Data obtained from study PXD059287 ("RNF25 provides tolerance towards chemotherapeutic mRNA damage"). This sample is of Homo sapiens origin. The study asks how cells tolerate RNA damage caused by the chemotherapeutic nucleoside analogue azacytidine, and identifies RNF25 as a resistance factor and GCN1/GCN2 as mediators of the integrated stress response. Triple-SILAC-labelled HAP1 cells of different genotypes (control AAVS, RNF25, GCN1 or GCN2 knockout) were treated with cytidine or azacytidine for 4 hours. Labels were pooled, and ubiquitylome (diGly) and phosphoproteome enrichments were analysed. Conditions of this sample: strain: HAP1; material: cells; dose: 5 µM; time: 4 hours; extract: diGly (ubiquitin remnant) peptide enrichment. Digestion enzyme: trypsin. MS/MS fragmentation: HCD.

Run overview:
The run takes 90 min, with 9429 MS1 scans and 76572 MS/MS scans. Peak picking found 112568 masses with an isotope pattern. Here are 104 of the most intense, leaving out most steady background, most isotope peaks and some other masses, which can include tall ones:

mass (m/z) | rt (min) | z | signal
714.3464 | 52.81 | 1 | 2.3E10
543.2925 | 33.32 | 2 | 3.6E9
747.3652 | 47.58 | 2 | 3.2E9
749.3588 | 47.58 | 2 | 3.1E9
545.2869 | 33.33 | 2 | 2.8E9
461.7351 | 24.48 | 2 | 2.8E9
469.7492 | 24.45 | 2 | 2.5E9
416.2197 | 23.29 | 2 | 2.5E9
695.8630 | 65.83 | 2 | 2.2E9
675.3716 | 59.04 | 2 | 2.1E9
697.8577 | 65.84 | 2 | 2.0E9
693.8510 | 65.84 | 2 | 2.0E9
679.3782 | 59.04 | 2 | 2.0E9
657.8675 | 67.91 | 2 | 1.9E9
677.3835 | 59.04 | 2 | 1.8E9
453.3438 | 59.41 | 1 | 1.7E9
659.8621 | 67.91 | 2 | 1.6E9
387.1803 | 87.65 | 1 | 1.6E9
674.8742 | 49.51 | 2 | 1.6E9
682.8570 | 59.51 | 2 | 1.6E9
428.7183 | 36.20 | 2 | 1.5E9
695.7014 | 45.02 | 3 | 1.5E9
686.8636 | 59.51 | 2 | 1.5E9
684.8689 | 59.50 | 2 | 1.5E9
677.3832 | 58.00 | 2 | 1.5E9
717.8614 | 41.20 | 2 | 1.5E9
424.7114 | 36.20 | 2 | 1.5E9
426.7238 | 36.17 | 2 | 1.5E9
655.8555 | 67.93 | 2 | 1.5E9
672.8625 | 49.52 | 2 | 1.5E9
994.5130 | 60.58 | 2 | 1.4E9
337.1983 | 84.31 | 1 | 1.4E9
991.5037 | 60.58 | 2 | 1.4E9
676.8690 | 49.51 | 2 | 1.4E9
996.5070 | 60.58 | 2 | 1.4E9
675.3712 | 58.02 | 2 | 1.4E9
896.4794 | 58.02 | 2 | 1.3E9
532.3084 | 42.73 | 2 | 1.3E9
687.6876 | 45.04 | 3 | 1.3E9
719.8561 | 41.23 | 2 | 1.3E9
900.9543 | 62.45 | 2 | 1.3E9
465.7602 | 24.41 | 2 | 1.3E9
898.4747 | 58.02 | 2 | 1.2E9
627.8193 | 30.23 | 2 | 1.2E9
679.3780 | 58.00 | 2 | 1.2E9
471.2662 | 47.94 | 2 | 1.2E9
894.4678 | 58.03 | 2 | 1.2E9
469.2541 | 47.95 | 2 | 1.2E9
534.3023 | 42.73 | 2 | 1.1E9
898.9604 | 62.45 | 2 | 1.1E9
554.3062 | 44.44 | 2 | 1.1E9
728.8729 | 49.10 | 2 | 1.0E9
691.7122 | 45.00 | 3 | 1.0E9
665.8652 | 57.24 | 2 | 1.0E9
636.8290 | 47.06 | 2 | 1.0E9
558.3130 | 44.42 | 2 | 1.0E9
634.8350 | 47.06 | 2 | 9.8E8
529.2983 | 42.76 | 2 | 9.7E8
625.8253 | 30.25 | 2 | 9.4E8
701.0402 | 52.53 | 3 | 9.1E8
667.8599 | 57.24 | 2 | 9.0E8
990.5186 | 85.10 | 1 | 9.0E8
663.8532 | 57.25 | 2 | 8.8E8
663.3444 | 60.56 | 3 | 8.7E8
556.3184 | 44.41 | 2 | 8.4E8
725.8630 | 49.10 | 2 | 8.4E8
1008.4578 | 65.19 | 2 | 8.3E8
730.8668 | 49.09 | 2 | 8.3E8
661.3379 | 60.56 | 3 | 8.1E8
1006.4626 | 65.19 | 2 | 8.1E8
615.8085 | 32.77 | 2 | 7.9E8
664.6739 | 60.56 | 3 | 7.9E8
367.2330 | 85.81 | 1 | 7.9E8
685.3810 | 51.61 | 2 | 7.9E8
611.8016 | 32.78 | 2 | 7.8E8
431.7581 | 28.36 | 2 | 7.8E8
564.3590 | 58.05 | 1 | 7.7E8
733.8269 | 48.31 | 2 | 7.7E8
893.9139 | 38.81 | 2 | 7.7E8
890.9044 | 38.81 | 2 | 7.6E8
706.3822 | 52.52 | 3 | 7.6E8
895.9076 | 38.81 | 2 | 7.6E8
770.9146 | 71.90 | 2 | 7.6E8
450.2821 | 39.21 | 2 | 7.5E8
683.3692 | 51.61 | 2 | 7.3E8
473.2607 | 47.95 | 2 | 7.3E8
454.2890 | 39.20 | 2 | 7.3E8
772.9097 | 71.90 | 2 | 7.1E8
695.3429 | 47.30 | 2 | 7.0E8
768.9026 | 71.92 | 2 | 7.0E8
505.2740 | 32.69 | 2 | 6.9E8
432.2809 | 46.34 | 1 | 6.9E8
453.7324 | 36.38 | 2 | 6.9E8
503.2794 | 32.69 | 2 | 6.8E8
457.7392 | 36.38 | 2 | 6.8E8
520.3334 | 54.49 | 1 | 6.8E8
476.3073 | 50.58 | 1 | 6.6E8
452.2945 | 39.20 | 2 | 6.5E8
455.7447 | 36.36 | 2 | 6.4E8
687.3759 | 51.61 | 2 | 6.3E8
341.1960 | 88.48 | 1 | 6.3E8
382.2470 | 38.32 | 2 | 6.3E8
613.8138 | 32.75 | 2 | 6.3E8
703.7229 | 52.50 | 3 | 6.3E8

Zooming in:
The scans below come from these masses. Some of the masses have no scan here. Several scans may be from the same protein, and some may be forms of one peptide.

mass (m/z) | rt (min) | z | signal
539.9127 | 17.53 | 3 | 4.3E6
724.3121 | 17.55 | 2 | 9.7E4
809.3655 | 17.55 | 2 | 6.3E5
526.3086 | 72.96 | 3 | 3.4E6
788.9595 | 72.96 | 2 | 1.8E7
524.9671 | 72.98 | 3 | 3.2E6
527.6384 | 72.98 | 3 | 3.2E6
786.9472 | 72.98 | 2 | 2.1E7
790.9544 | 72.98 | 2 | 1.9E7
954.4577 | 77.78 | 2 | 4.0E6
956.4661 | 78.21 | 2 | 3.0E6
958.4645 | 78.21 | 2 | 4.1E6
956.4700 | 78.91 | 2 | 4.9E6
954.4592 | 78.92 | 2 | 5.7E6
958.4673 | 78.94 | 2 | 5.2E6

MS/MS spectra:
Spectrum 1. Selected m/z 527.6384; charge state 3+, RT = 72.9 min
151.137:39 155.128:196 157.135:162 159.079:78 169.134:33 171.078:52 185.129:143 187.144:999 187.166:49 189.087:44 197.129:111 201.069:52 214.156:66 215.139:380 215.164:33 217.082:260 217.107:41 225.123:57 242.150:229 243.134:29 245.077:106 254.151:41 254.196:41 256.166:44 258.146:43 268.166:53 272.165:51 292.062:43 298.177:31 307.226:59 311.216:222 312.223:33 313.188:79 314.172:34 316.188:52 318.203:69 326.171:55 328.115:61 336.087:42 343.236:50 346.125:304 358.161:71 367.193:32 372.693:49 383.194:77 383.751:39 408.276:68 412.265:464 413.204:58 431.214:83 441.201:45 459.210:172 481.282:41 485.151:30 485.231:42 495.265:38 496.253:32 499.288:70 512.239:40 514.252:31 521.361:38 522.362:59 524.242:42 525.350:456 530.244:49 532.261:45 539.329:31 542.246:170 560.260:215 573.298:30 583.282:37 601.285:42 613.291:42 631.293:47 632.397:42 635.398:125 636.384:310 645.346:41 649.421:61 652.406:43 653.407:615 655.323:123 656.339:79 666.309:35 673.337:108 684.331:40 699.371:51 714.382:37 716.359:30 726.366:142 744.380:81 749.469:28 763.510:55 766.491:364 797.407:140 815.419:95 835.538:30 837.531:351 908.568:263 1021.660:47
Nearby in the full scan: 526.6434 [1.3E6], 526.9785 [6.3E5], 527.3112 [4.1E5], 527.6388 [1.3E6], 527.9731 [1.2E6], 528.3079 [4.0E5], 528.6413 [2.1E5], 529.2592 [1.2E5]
Top hit: TLTDELAALQITGVK[Label:13C(6)15N(2)]
Est. probability: 0.99
Alternatives: none
Peak identities: 155.128 y(1), 254.196 y(2), 311.216 y(3), 412.265 y(4), 525.350 y(5), 653.407 y(6), 766.491 y(7), 383.751 y(7) 2+, 837.531 y(8), 908.568 y(9), 1021.660 y(10), 215.139 b(2), 316.188 b(3), 431.214 b(4), 560.260 b(5), 673.337 b(6), 744.380 b(7), 815.419 b(8), 635.398 y(6)-H2O, 636.384 y(6)-NH3, 318.203 y(6)-H2O 2+, 749.469 y(7)-NH3, 197.129 b(2)-H2O, 298.177 b(3)-H2O, 413.204 b(4)-H2O, 542.246 b(5)-H2O, 655.323 b(6)-H2O, 726.366 b(7)-H2O, 797.407 b(8)-H2O, 187.144 a(2), 532.261 a(5), 645.346 a(6), 157.135 int LA-CO, 185.129 int LA, 189.087 int TD-CO, 214.156 int LQ-CO, 217.082 int TD, 225.123 int EL-H2O, 242.150 int LQ, 243.134 int EL, 245.077 int DE, 256.166 int LAA, 258.146 int TGV, 313.188 int ALQ, 314.172 int ELA, 328.115 int TDE-H2O, 346.125 int TDE, 358.161 int DEL, 459.210 int LTDE

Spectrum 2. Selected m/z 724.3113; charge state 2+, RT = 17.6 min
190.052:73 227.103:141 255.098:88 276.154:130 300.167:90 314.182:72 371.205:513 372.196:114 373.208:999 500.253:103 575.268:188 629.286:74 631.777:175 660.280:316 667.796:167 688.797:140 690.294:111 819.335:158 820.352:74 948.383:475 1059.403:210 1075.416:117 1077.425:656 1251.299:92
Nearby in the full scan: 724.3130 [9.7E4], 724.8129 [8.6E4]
Top hit: AGK[GG]EEEDSDPEK
Est. probability: 0.99
Alternatives: none
Peak identities: 276.154 y(2), 373.208 y(3), 575.268 y(5), 690.294 y(6), 819.335 y(7), 948.383 y(8), 1077.425 y(9), 660.280 y(10) 2+, 688.797 y(11) 2+, 371.205 b(3), 500.253 b(4), 629.286 b(5), 1075.416 b(9), 1059.403 y(9)-H2O, 227.103 int PE, 300.167 int GK[GG]

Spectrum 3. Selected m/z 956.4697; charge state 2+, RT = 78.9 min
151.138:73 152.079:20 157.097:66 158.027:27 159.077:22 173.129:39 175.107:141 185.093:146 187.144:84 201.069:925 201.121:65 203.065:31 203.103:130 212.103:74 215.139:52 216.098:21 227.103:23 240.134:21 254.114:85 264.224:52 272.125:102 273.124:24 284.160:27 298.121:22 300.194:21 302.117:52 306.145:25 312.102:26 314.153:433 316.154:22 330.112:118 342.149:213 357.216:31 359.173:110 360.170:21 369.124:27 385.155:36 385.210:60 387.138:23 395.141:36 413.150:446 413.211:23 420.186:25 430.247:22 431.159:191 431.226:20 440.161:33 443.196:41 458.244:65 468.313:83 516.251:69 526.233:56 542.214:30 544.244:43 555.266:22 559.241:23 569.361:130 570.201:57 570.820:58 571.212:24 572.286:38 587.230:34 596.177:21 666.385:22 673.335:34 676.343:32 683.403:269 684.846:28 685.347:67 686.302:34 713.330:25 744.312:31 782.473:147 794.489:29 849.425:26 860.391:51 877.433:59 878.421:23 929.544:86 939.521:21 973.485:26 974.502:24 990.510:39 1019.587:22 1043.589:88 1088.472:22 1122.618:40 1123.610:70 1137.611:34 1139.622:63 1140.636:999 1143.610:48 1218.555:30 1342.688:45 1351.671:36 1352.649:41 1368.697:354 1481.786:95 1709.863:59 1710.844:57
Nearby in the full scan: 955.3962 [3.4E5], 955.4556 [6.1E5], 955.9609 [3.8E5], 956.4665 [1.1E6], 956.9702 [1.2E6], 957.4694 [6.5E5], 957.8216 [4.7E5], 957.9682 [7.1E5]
Top hit: TTC[+125.0477]LC[+125.0477]PNFVNTGFIK[+4.0251]
Est. probability: 0.90
Alternatives: none
Peak identities: 151.138 y(1), 264.224 y(2), 468.313 y(4), 569.361 y(5), 683.403 y(6), 782.473 y(7), 929.544 y(8), 1043.589 y(9), 1140.636 y(10), 570.820 y(10) 2+, 1368.697 y(11), 684.846 y(11) 2+, 1481.786 y(12), 203.103 b(2), 431.159 b(3), 544.244 b(4), 666.385 y(6)-NH3, 1122.618 y(10)-H2O, 1123.610 y(10)-NH3, 1351.671 y(11)-NH3, 676.343 y(11)-NH3 2+, 185.093 b(2)-H2O, 413.150 b(3)-H2O, 526.233 b(4)-H2O, 175.107 a(2), 516.251 a(4), 159.077 int TG, 212.103 int PN, 216.098 int NT, 302.117 int TC[+125.0477]-CO, 306.145 int TGF, 312.102 int TC[+125.0477]-H2O, 314.153 int C[+125.0477]L-CO, 330.112 int TC[+125.0477], 342.149 int C[+125.0477]L, 359.173 int PNF, 420.186 int NTGF, 440.161 int C[+125.0477]PN, 443.196 int TC[+125.0477]L, 458.244 int PNFV, 572.286 int PNFVN, 587.230 int C[+125.0477]PNF, 673.335 int PNFVNT

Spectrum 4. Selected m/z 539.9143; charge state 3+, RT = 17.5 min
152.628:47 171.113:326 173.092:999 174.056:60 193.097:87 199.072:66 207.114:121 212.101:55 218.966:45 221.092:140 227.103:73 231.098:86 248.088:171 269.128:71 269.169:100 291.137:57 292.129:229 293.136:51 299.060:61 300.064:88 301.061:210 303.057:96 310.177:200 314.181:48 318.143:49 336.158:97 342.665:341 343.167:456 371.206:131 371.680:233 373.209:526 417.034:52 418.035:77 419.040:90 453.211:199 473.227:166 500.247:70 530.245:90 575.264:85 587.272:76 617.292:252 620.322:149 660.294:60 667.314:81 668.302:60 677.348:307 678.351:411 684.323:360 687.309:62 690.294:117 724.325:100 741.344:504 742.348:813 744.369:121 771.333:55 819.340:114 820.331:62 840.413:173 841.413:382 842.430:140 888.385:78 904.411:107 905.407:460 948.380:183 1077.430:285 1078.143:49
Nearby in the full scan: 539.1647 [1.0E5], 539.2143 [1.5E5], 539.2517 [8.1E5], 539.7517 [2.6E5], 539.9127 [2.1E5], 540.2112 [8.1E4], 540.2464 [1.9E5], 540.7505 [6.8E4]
Against scan 2, this peptide measures about 170.11 Da heavier. The two peak together, so the shorter may have broken off the longer in the ion source. Recurring here: that scan's y(3), y(5), y(6), y(7), y(8), y(9) and y(10) 2+.
Top hit: AVAGK[GG]EEEDSDPEK
Est. probability: 0.99
Alternatives: none
Peak identities: 373.209 y(3), 575.264 y(5), 690.294 y(6), 819.340 y(7), 948.380 y(8), 1077.430 y(9), 660.294 y(10) 2+, 724.325 y(12) 2+, 171.113 b(2)

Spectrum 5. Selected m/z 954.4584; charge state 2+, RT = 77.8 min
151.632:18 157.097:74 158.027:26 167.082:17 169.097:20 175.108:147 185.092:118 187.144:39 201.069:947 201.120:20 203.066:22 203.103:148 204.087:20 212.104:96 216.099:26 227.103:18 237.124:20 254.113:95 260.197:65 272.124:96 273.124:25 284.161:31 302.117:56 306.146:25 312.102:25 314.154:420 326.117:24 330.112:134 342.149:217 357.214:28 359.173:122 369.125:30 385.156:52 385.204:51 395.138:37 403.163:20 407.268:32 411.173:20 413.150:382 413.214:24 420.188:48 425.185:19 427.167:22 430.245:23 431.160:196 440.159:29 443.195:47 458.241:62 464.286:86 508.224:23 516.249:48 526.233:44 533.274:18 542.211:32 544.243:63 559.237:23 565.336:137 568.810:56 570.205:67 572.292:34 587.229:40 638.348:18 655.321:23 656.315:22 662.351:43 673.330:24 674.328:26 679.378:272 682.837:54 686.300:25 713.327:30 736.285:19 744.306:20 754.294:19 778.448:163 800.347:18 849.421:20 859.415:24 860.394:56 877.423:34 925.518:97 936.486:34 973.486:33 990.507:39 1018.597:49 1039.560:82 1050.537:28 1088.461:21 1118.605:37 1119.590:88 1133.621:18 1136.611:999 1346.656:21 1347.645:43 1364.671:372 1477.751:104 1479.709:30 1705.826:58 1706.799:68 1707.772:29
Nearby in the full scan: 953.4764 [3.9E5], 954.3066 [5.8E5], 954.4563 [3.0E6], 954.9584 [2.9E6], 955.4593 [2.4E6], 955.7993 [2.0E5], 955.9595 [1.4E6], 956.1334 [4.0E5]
Compared with scan 3, this peptide measures about 4.02 Da lighter. Recurring here: scan 3's b(2), b(3) and b(4). Moved by the same mass: scan 3's y(2) to 260.197, y(4) to 464.286, y(5) to 565.336, y(6) to 679.378, y(7) to 778.448.
Top hit: TTC[+125.0477]LC[+125.0477]PNFVNTGFIK
Est. probability: 0.90
Alternatives: none
Peak identities: 260.197 y(2), 407.268 y(3), 464.286 y(4), 565.336 y(5), 679.378 y(6), 778.448 y(7), 925.518 y(8), 1039.560 y(9), 1136.611 y(10), 568.810 y(10) 2+, 1364.671 y(11), 682.837 y(11) 2+, 1477.751 y(12), 203.103 b(2), 431.160 b(3), 544.243 b(4), 662.351 y(6)-NH3, 1118.605 y(10)-H2O, 1119.590 y(10)-NH3, 1346.656 y(11)-H2O, 1347.645 y(11)-NH3, 674.328 y(11)-NH3 2+, 185.092 b(2)-H2O, 413.150 b(3)-H2O, 526.233 b(4)-H2O, 754.294 b(5)-H2O, 175.108 a(2), 403.163 a(3), 516.249 a(4), 212.104 int PN, 216.099 int NT, 302.117 int TC[+125.0477]-CO, 306.146 int TGF, 312.102 int TC[+125.0477]-H2O, 314.154 int C[+125.0477]L-CO, 326.117 int C[+125.0477]P, 330.112 int TC[+125.0477], 342.149 int C[+125.0477]L, 359.173 int PNF, 420.188 int NTGF, 425.185 int TC[+125.0477]L-H2O, 440.159 int C[+125.0477]PN, 443.195 int TC[+125.0477]L, 458.241 int PNFV, 570.205 int C[+125.0477]LC[+125.0477], 587.229 int C[+125.0477]PNF, 673.330 int PNFVNT

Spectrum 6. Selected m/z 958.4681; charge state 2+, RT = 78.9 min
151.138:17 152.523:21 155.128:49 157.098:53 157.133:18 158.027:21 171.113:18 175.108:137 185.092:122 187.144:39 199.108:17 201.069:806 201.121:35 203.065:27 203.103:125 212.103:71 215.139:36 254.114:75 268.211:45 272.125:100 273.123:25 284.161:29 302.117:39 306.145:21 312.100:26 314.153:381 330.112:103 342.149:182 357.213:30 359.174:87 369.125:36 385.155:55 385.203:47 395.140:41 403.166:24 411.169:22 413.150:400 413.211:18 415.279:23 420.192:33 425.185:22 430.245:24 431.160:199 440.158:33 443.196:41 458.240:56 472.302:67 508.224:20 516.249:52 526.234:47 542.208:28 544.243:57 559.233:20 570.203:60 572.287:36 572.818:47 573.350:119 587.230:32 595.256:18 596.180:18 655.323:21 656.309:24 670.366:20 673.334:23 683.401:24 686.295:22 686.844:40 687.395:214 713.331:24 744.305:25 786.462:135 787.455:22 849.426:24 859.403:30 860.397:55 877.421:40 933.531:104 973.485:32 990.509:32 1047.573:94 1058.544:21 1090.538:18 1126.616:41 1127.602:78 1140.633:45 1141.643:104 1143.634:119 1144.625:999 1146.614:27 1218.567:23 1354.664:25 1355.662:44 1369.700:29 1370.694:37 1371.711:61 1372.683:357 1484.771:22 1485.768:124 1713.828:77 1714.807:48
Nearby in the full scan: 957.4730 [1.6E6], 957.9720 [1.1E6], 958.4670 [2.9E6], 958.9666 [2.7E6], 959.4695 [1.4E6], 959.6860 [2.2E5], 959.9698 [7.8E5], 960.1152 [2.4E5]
Relative to scan 5, this peptide measures about 8.02 Da heavier. Shared peaks include scan 5's b(2), b(3) and b(4). Moved by the same mass: scan 5's y(2) to 268.211, y(3) to 415.279, y(4) to 472.302, y(5) to 573.350, y(6) to 687.395.
Top hit: TTC[+125.0477]LC[+125.0477]PNFVNTGFIK[+8.0142]
Est. probability: 0.90
Alternatives: none
Peak identities: 155.128 y(1), 268.211 y(2), 415.279 y(3), 472.302 y(4), 573.350 y(5), 687.395 y(6), 786.462 y(7), 933.531 y(8), 1047.573 y(9), 1144.625 y(10), 572.818 y(10) 2+, 1372.683 y(11), 686.844 y(11) 2+, 1485.768 y(12), 1713.828 y(13), 203.103 b(2), 431.160 b(3), 544.243 b(4), 670.366 y(6)-NH3, 1126.616 y(10)-H2O, 1127.602 y(10)-NH3, 1354.664 y(11)-H2O, 1355.662 y(11)-NH3, 185.092 b(2)-H2O, 413.150 b(3)-H2O, 526.234 b(4)-H2O, 175.108 a(2), 403.166 a(3), 516.249 a(4), 212.103 int PN, 302.117 int TC[+125.0477]-CO, 306.145 int TGF, 312.100 int TC[+125.0477]-H2O, 314.153 int C[+125.0477]L-CO, 330.112 int TC[+125.0477], 342.149 int C[+125.0477]L, 359.174 int PNF, 425.185 int TC[+125.0477]L-H2O, 440.158 int C[+125.0477]PN, 443.196 int TC[+125.0477]L, 458.240 int PNFV, 570.203 int C[+125.0477]LC[+125.0477], 572.287 int PNFVN, 587.230 int C[+125.0477]PNF, 673.334 int PNFVNT

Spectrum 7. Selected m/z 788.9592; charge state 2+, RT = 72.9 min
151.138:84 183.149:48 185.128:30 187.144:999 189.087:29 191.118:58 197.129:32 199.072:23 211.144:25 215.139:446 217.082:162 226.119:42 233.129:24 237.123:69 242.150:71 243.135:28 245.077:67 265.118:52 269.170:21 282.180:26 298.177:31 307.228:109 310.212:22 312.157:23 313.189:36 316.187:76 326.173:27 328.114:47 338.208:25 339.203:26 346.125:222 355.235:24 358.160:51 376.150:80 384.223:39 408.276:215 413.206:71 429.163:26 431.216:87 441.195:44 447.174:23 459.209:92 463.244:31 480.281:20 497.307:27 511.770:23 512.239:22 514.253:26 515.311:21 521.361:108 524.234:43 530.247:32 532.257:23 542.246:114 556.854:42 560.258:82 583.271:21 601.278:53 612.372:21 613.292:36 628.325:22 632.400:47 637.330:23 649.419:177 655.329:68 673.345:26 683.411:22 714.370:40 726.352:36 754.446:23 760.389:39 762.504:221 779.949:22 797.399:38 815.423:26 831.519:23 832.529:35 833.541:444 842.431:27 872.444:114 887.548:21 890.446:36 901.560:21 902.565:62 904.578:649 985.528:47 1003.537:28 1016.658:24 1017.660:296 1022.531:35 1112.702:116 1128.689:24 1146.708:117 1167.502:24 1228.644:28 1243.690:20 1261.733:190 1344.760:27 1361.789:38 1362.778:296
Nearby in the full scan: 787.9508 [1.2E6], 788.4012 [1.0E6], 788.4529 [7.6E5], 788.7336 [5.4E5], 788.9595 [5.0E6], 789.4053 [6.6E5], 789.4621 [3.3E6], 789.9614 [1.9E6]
Compared with scan 1, the neutral mass is about 3.99 Da lighter. Shared peaks include scan 1's b(2), b(3), b(4), b(5), b(6) and b(8). Shifted by that mass: scan 1's y(1) to 151.138, y(3) to 307.228, y(4) to 408.276, y(5) to 521.361, y(6) to 649.419.
Top hit: TLTDELAALQITGVK[Label:2H(4)]
Est. probability: 0.99
Alternatives: none
Peak identities: 151.138 y(1), 307.228 y(3), 408.276 y(4), 521.361 y(5), 649.419 y(6), 762.504 y(7), 833.541 y(8), 904.578 y(9), 1017.660 y(10), 1146.708 y(11), 1261.733 y(12), 1362.778 y(13), 215.139 b(2), 316.187 b(3), 431.216 b(4), 560.258 b(5), 673.345 b(6), 815.423 b(8), 632.400 y(6)-NH3, 887.548 y(9)-NH3, 1128.689 y(11)-H2O, 1344.760 y(13)-H2O, 197.129 b(2)-H2O, 298.177 b(3)-H2O, 413.206 b(4)-H2O, 542.246 b(5)-H2O, 655.329 b(6)-H2O, 797.399 b(8)-H2O, 187.144 a(2), 779.949 prec-H2O 2+, 185.128 int LA, 189.087 int TD-CO, 199.072 int TD-H2O, 217.082 int TD, 242.150 int LQ, 243.135 int EL, 245.077 int DE, 313.189 int ALQ, 328.114 int TDE-H2O, 346.125 int TDE, 355.235 int LQI, 358.160 int DEL, 384.223 int AALQ, 459.209 int LTDE

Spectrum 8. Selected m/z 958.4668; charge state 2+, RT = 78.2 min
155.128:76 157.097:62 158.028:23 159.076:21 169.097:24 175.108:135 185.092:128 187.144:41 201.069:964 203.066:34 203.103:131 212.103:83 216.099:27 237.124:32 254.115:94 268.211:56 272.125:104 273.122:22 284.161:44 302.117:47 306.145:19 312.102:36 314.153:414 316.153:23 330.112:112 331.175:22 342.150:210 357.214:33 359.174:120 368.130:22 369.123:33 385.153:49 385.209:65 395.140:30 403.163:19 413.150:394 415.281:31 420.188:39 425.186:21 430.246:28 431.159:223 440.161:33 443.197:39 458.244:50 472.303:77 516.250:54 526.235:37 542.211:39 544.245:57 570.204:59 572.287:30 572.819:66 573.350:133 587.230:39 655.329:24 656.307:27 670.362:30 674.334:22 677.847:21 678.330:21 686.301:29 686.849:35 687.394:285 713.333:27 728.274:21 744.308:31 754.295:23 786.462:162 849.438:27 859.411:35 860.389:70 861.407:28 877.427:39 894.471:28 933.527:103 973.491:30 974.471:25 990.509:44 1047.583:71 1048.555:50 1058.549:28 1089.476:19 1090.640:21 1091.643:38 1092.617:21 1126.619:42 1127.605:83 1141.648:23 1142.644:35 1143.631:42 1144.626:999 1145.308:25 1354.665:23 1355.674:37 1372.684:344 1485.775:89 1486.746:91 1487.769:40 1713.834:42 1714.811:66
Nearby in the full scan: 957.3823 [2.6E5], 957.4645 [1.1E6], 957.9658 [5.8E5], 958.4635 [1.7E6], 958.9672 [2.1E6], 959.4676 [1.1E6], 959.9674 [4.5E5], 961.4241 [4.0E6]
Same precursor as scan 6. Shared peaks include scan 6's y(8), y(9), y(10), y(10) 2+, y(11), y(11) 2+, y(12) and y(13).
Top hit: TTC[+125.0477]LC[+125.0477]PNFVNTGFIK[+8.0142]
Est. probability: 0.90
Alternatives: none
Peak identities: 155.128 y(1), 268.211 y(2), 415.281 y(3), 472.303 y(4), 573.350 y(5), 687.394 y(6), 786.462 y(7), 933.527 y(8), 1047.583 y(9), 1144.626 y(10), 572.819 y(10) 2+, 1372.684 y(11), 686.849 y(11) 2+, 1485.775 y(12), 1713.834 y(13), 203.103 b(2), 431.159 b(3), 544.245 b(4), 670.362 y(6)-NH3, 1126.619 y(10)-H2O, 1127.605 y(10)-NH3, 1354.665 y(11)-H2O, 1355.674 y(11)-NH3, 677.847 y(11)-H2O 2+, 678.330 y(11)-NH3 2+, 185.092 b(2)-H2O, 413.150 b(3)-H2O, 526.235 b(4)-H2O, 754.295 b(5)-H2O, 175.108 a(2), 403.163 a(3), 516.250 a(4), 159.076 int TG, 212.103 int PN, 216.099 int NT, 273.122 int NTG, 302.117 int TC[+125.0477]-CO, 306.145 int TGF, 312.102 int TC[+125.0477]-H2O, 314.153 int C[+125.0477]L-CO, 330.112 int TC[+125.0477], 342.150 int C[+125.0477]L, 359.174 int PNF, 420.188 int NTGF, 425.186 int TC[+125.0477]L-H2O, 440.161 int C[+125.0477]PN, 443.197 int TC[+125.0477]L, 458.244 int PNFV, 570.204 int C[+125.0477]LC[+125.0477], 572.287 int PNFVN, 587.230 int C[+125.0477]PNF

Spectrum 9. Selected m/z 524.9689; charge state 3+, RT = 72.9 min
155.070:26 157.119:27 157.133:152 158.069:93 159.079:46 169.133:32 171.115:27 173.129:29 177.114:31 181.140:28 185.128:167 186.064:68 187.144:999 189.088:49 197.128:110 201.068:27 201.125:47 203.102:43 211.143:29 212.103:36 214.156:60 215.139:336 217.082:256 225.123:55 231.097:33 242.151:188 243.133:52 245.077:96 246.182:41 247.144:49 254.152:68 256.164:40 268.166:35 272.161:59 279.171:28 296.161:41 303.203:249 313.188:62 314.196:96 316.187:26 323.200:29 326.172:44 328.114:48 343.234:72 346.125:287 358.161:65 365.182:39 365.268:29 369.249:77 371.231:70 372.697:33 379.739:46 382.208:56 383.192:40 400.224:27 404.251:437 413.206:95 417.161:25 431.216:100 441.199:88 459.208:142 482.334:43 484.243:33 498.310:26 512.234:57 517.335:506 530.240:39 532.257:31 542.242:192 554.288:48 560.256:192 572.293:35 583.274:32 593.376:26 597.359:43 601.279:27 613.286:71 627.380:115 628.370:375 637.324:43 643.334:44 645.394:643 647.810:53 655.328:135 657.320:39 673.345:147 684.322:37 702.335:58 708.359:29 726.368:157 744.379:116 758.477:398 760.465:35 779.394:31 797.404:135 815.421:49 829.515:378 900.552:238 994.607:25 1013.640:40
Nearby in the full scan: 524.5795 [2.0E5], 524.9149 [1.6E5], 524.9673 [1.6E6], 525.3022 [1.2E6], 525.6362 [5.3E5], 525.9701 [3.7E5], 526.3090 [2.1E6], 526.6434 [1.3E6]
Relative to scan 7, this peptide measures about 4.02 Da lighter. Shared peaks include that scan's b(2), b(3), b(4), b(5), b(6) and b(8). Moved by the same mass: scan 7's y(3) to 303.203, y(4) to 404.251, y(5) to 517.335, y(6) to 645.394, y(7) to 758.477.
Top hit: TLTDELAALQITGVK
Est. probability: 0.99
Alternatives: none
Peak identities: 246.182 y(2), 303.203 y(3), 404.251 y(4), 517.335 y(5), 645.394 y(6), 323.200 y(6) 2+, 758.477 y(7), 379.739 y(7) 2+, 829.515 y(8), 900.552 y(9), 1013.640 y(10), 215.139 b(2), 316.187 b(3), 431.216 b(4), 560.256 b(5), 673.345 b(6), 744.379 b(7), 815.421 b(8), 627.380 y(6)-H2O, 628.370 y(6)-NH3, 314.196 y(6)-H2O 2+, 371.231 y(7)-NH3 2+, 197.128 b(2)-H2O, 413.206 b(4)-H2O, 542.242 b(5)-H2O, 655.328 b(6)-H2O, 726.368 b(7)-H2O, 797.404 b(8)-H2O, 187.144 a(2), 157.133 int LA-CO, 185.128 int LA, 189.088 int TD-CO, 214.156 int LQ-CO, 217.082 int TD, 225.123 int EL-H2O, 242.151 int LQ, 243.133 int EL, 245.077 int DE, 254.152 int ITG-H2O, 256.164 int LAA, 272.161 int ITG, 313.188 int ALQ, 328.114 int TDE-H2O, 346.125 int TDE, 358.161 int DEL, 369.249 int LAAL, 459.208 int LTDE

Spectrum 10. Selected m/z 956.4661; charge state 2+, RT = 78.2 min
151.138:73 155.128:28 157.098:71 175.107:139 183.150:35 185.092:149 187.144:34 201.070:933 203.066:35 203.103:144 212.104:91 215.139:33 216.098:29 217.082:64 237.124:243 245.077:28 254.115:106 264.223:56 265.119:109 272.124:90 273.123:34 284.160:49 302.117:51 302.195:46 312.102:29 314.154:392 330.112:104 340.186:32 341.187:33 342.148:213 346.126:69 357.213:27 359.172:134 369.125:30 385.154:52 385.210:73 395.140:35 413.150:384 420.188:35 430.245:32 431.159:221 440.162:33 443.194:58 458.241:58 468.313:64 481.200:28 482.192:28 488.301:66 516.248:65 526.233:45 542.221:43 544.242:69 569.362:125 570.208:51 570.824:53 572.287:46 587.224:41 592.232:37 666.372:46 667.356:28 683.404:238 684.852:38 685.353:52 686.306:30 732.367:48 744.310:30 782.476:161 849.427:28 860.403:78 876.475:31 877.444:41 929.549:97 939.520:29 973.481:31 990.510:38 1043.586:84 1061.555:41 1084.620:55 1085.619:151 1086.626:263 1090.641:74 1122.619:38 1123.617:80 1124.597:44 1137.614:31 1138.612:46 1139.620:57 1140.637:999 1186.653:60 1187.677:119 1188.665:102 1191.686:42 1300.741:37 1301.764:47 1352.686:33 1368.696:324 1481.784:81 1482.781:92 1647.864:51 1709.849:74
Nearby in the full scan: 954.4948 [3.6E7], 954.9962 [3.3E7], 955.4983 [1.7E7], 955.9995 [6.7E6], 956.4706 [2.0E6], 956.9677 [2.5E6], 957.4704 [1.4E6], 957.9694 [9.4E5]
The same precursor as scan 3. Shared peaks include that scan's y(7), y(8), y(9), y(10), y(10) 2+, y(11), y(11) 2+ and y(12).
Top hit: TTC[+125.0477]LC[+125.0477]PNFVNTGFIK[+4.0251]
Est. probability: 0.90
Alternatives: none
Peak identities: 151.138 y(1), 264.223 y(2), 468.313 y(4), 569.362 y(5), 683.404 y(6), 782.476 y(7), 929.549 y(8), 1043.586 y(9), 1140.637 y(10), 570.824 y(10) 2+, 1368.696 y(11), 684.852 y(11) 2+, 1481.784 y(12), 1709.849 y(13), 203.103 b(2), 431.159 b(3), 544.242 b(4), 666.372 y(6)-NH3, 1122.619 y(10)-H2O, 1123.617 y(10)-NH3, 185.092 b(2)-H2O, 413.150 b(3)-H2O, 526.233 b(4)-H2O, 175.107 a(2), 516.248 a(4), 359.172 int PNF, 420.188 int NTGF, 440.162 int C[+125.0477]PN, 443.194 int TC[+125.0477]L, 458.241 int PNFV, 570.208 int C[+125.0477]LC[+125.0477], 572.287 int PNFVN, 685.353 y(11) 2+ isotope, 1482.781 y(12) isotope

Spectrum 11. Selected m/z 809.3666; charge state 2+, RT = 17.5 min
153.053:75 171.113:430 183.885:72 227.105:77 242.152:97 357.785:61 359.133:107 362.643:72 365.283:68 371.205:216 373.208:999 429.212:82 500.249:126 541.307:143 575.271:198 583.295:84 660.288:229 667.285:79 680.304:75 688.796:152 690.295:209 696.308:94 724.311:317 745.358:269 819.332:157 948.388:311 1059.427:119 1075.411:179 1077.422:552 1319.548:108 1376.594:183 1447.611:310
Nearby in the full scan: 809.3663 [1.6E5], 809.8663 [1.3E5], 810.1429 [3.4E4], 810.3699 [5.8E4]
The same neutral mass as scan 4, in a different charge state and at about the same time. Shared peaks include that scan's y(3), y(5), y(6), y(7), y(8), y(9), y(10) 2+ and y(12) 2+.
Top hit: AVAGK[GG]EEEDSDPEK
Est. probability: 0.99
Alternatives: none
Peak identities: 373.208 y(3), 575.271 y(5), 690.295 y(6), 819.332 y(7), 948.388 y(8), 1077.422 y(9), 1319.548 y(10), 660.288 y(10) 2+, 1376.594 y(11), 688.796 y(11) 2+, 1447.611 y(12), 724.311 y(12) 2+, 171.113 b(2), 242.152 b(3), 541.307 b(5), 1059.427 y(9)-H2O, 227.105 int PE, 371.205 int AGK[GG], 429.212 int GK[GG]E, 500.249 int AGK[GG]E

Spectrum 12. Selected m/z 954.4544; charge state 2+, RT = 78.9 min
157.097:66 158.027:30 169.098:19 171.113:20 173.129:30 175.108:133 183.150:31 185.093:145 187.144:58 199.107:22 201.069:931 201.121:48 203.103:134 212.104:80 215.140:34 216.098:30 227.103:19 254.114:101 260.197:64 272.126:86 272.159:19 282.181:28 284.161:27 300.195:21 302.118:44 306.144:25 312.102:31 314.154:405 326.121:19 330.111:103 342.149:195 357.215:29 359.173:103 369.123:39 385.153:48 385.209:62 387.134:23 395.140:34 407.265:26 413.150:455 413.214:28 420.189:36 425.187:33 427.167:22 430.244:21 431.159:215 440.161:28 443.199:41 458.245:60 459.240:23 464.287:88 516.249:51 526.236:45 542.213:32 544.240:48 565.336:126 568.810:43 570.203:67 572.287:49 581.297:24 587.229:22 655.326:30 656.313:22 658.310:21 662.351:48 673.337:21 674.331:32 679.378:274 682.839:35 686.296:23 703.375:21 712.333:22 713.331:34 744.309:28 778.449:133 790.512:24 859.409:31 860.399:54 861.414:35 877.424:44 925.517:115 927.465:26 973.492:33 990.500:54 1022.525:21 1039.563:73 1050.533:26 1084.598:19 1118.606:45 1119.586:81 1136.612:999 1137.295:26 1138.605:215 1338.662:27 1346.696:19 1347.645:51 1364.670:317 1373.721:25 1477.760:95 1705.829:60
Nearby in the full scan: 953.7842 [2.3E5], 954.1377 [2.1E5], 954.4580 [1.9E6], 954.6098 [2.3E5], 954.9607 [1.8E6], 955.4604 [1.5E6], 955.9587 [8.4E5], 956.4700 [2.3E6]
The same precursor as scan 5. Recurring here: scan 5's y(7), y(8), y(9), y(10), y(10) 2+, y(11), y(11) 2+ and y(12).
Top hit: TTC[+125.0477]LC[+125.0477]PNFVNTGFIK
Est. probability: 0.90
Alternatives: none
Peak identities: 260.197 y(2), 407.265 y(3), 464.287 y(4), 565.336 y(5), 679.378 y(6), 778.449 y(7), 925.517 y(8), 1039.563 y(9), 1136.612 y(10), 568.810 y(10) 2+, 1364.670 y(11), 682.839 y(11) 2+, 1477.760 y(12), 203.103 b(2), 431.159 b(3), 544.240 b(4), 662.351 y(6)-NH3, 1022.525 y(9)-NH3, 1118.606 y(10)-H2O, 1119.586 y(10)-NH3, 1347.645 y(11)-NH3, 674.331 y(11)-NH3 2+, 185.093 b(2)-H2O, 413.150 b(3)-H2O, 526.236 b(4)-H2O, 175.108 a(2), 516.249 a(4), 212.104 int PN, 216.098 int NT, 302.118 int TC[+125.0477]-CO, 306.144 int TGF, 312.102 int TC[+125.0477]-H2O, 314.154 int C[+125.0477]L-CO, 330.111 int TC[+125.0477], 342.149 int C[+125.0477]L, 359.173 int PNF, 420.189 int NTGF, 425.187 int TC[+125.0477]L-H2O, 440.161 int C[+125.0477]PN, 443.199 int TC[+125.0477]L, 570.203 int C[+125.0477]LC[+125.0477], 572.287 int PNFVN, 587.229 int C[+125.0477]PNF

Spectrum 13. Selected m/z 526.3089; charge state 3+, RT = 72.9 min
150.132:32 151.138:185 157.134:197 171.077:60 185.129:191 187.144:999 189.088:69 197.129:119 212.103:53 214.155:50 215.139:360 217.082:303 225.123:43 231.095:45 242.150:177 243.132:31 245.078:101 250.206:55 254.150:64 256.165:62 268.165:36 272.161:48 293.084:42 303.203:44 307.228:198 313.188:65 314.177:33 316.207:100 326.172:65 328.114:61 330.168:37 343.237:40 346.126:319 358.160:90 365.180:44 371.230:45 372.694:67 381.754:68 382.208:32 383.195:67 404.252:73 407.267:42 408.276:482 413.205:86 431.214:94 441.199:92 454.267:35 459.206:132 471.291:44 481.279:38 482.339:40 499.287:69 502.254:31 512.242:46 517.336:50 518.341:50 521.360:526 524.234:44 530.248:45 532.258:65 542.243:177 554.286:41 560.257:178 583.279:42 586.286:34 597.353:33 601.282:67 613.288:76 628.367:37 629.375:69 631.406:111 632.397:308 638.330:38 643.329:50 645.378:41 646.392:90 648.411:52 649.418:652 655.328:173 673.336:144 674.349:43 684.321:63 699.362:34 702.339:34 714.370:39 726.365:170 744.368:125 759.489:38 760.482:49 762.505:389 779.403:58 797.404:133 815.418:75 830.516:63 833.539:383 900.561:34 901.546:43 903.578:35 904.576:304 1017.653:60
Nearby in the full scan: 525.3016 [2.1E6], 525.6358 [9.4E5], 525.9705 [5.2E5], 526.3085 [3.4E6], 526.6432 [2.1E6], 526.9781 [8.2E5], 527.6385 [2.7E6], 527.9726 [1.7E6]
The same neutral mass as scan 7, at another charge and at about the same time. The peaks in common include that scan's y(3), y(4), y(5), y(6), y(7), y(8), y(9) and y(10).
Top hit: TLTDELAALQITGVK[Label:2H(4)]
Est. probability: 0.99
Alternatives: none
Peak identities: 151.138 y(1), 250.206 y(2), 307.228 y(3), 408.276 y(4), 521.360 y(5), 649.418 y(6), 762.505 y(7), 381.754 y(7) 2+, 833.539 y(8), 904.576 y(9), 1017.653 y(10), 215.139 b(2), 431.214 b(4), 560.257 b(5), 673.336 b(6), 815.418 b(8), 631.406 y(6)-H2O, 632.397 y(6)-NH3, 316.207 y(6)-H2O 2+, 197.129 b(2)-H2O, 413.205 b(4)-H2O, 542.243 b(5)-H2O, 655.328 b(6)-H2O, 726.365 b(7)-H2O, 797.404 b(8)-H2O, 187.144 a(2), 532.258 a(5), 157.134 int LA-CO, 185.129 int LA, 189.088 int TD-CO, 214.155 int LQ-CO, 217.082 int TD, 225.123 int EL-H2O, 242.150 int LQ, 243.132 int EL, 245.078 int DE, 254.150 int ITG-H2O, 256.165 int LAA, 272.161 int ITG, 313.188 int ALQ, 328.114 int TDE-H2O, 330.168 int LTD, 346.126 int TDE, 358.160 int DEL, 371.230 int ITGV, 459.206 int LTDE

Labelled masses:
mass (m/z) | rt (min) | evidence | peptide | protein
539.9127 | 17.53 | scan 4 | AVAGK[GG]EEEDSDPEK | ABCA3
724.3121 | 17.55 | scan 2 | AGK[GG]EEEDSDPEK | ABCA3
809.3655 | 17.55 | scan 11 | AVAGK[GG]EEEDSDPEK | ABCA3
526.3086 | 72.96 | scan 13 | TLTDELAALQITGVK[Label:2H(4)] | HSD17B11
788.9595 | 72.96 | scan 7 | TLTDELAALQITGVK[Label:2H(4)] | HSD17B11
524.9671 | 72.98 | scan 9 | TLTDELAALQITGVK | HSD17B11
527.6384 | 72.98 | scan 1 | TLTDELAALQITGVK[Label:13C(6)15N(2)] | HSD17B11
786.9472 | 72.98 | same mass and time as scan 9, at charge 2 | TLTDELAALQITGVK | HSD17B11
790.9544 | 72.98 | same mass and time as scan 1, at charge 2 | TLTDELAALQITGVK[Label:13C(6)15N(2)] | HSD17B11
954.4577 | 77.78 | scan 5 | TTC[+125.0477]LC[+125.0477]PNFVNTGFIK | HSD17B11
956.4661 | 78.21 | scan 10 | TTC[+125.0477]LC[+125.0477]PNFVNTGFIK[+4.0251] | HSD17B11
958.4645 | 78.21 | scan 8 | TTC[+125.0477]LC[+125.0477]PNFVNTGFIK[+8.0142] | HSD17B11
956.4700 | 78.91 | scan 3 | TTC[+125.0477]LC[+125.0477]PNFVNTGFIK[+4.0251] | HSD17B11
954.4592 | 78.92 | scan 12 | TTC[+125.0477]LC[+125.0477]PNFVNTGFIK | HSD17B11
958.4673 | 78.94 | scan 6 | TTC[+125.0477]LC[+125.0477]PNFVNTGFIK[+8.0142] | HSD17B11

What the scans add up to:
- Scans 1, 3, 5, 6, 7, 8, 9, 10, 12 and 13: 2 peptides of Estradiol 17-beta-dehydrogenase 11 (HSD17B11, Q8NBQ5). These scans cover residues 198-227 of its 300 residues.
- Scans 2, 4 and 11: 2 peptides of Phospholipid-transporting ATPase ABCA3 (ABCA3, Q99758). These scans cover residues 499-512 of its 1704 residues.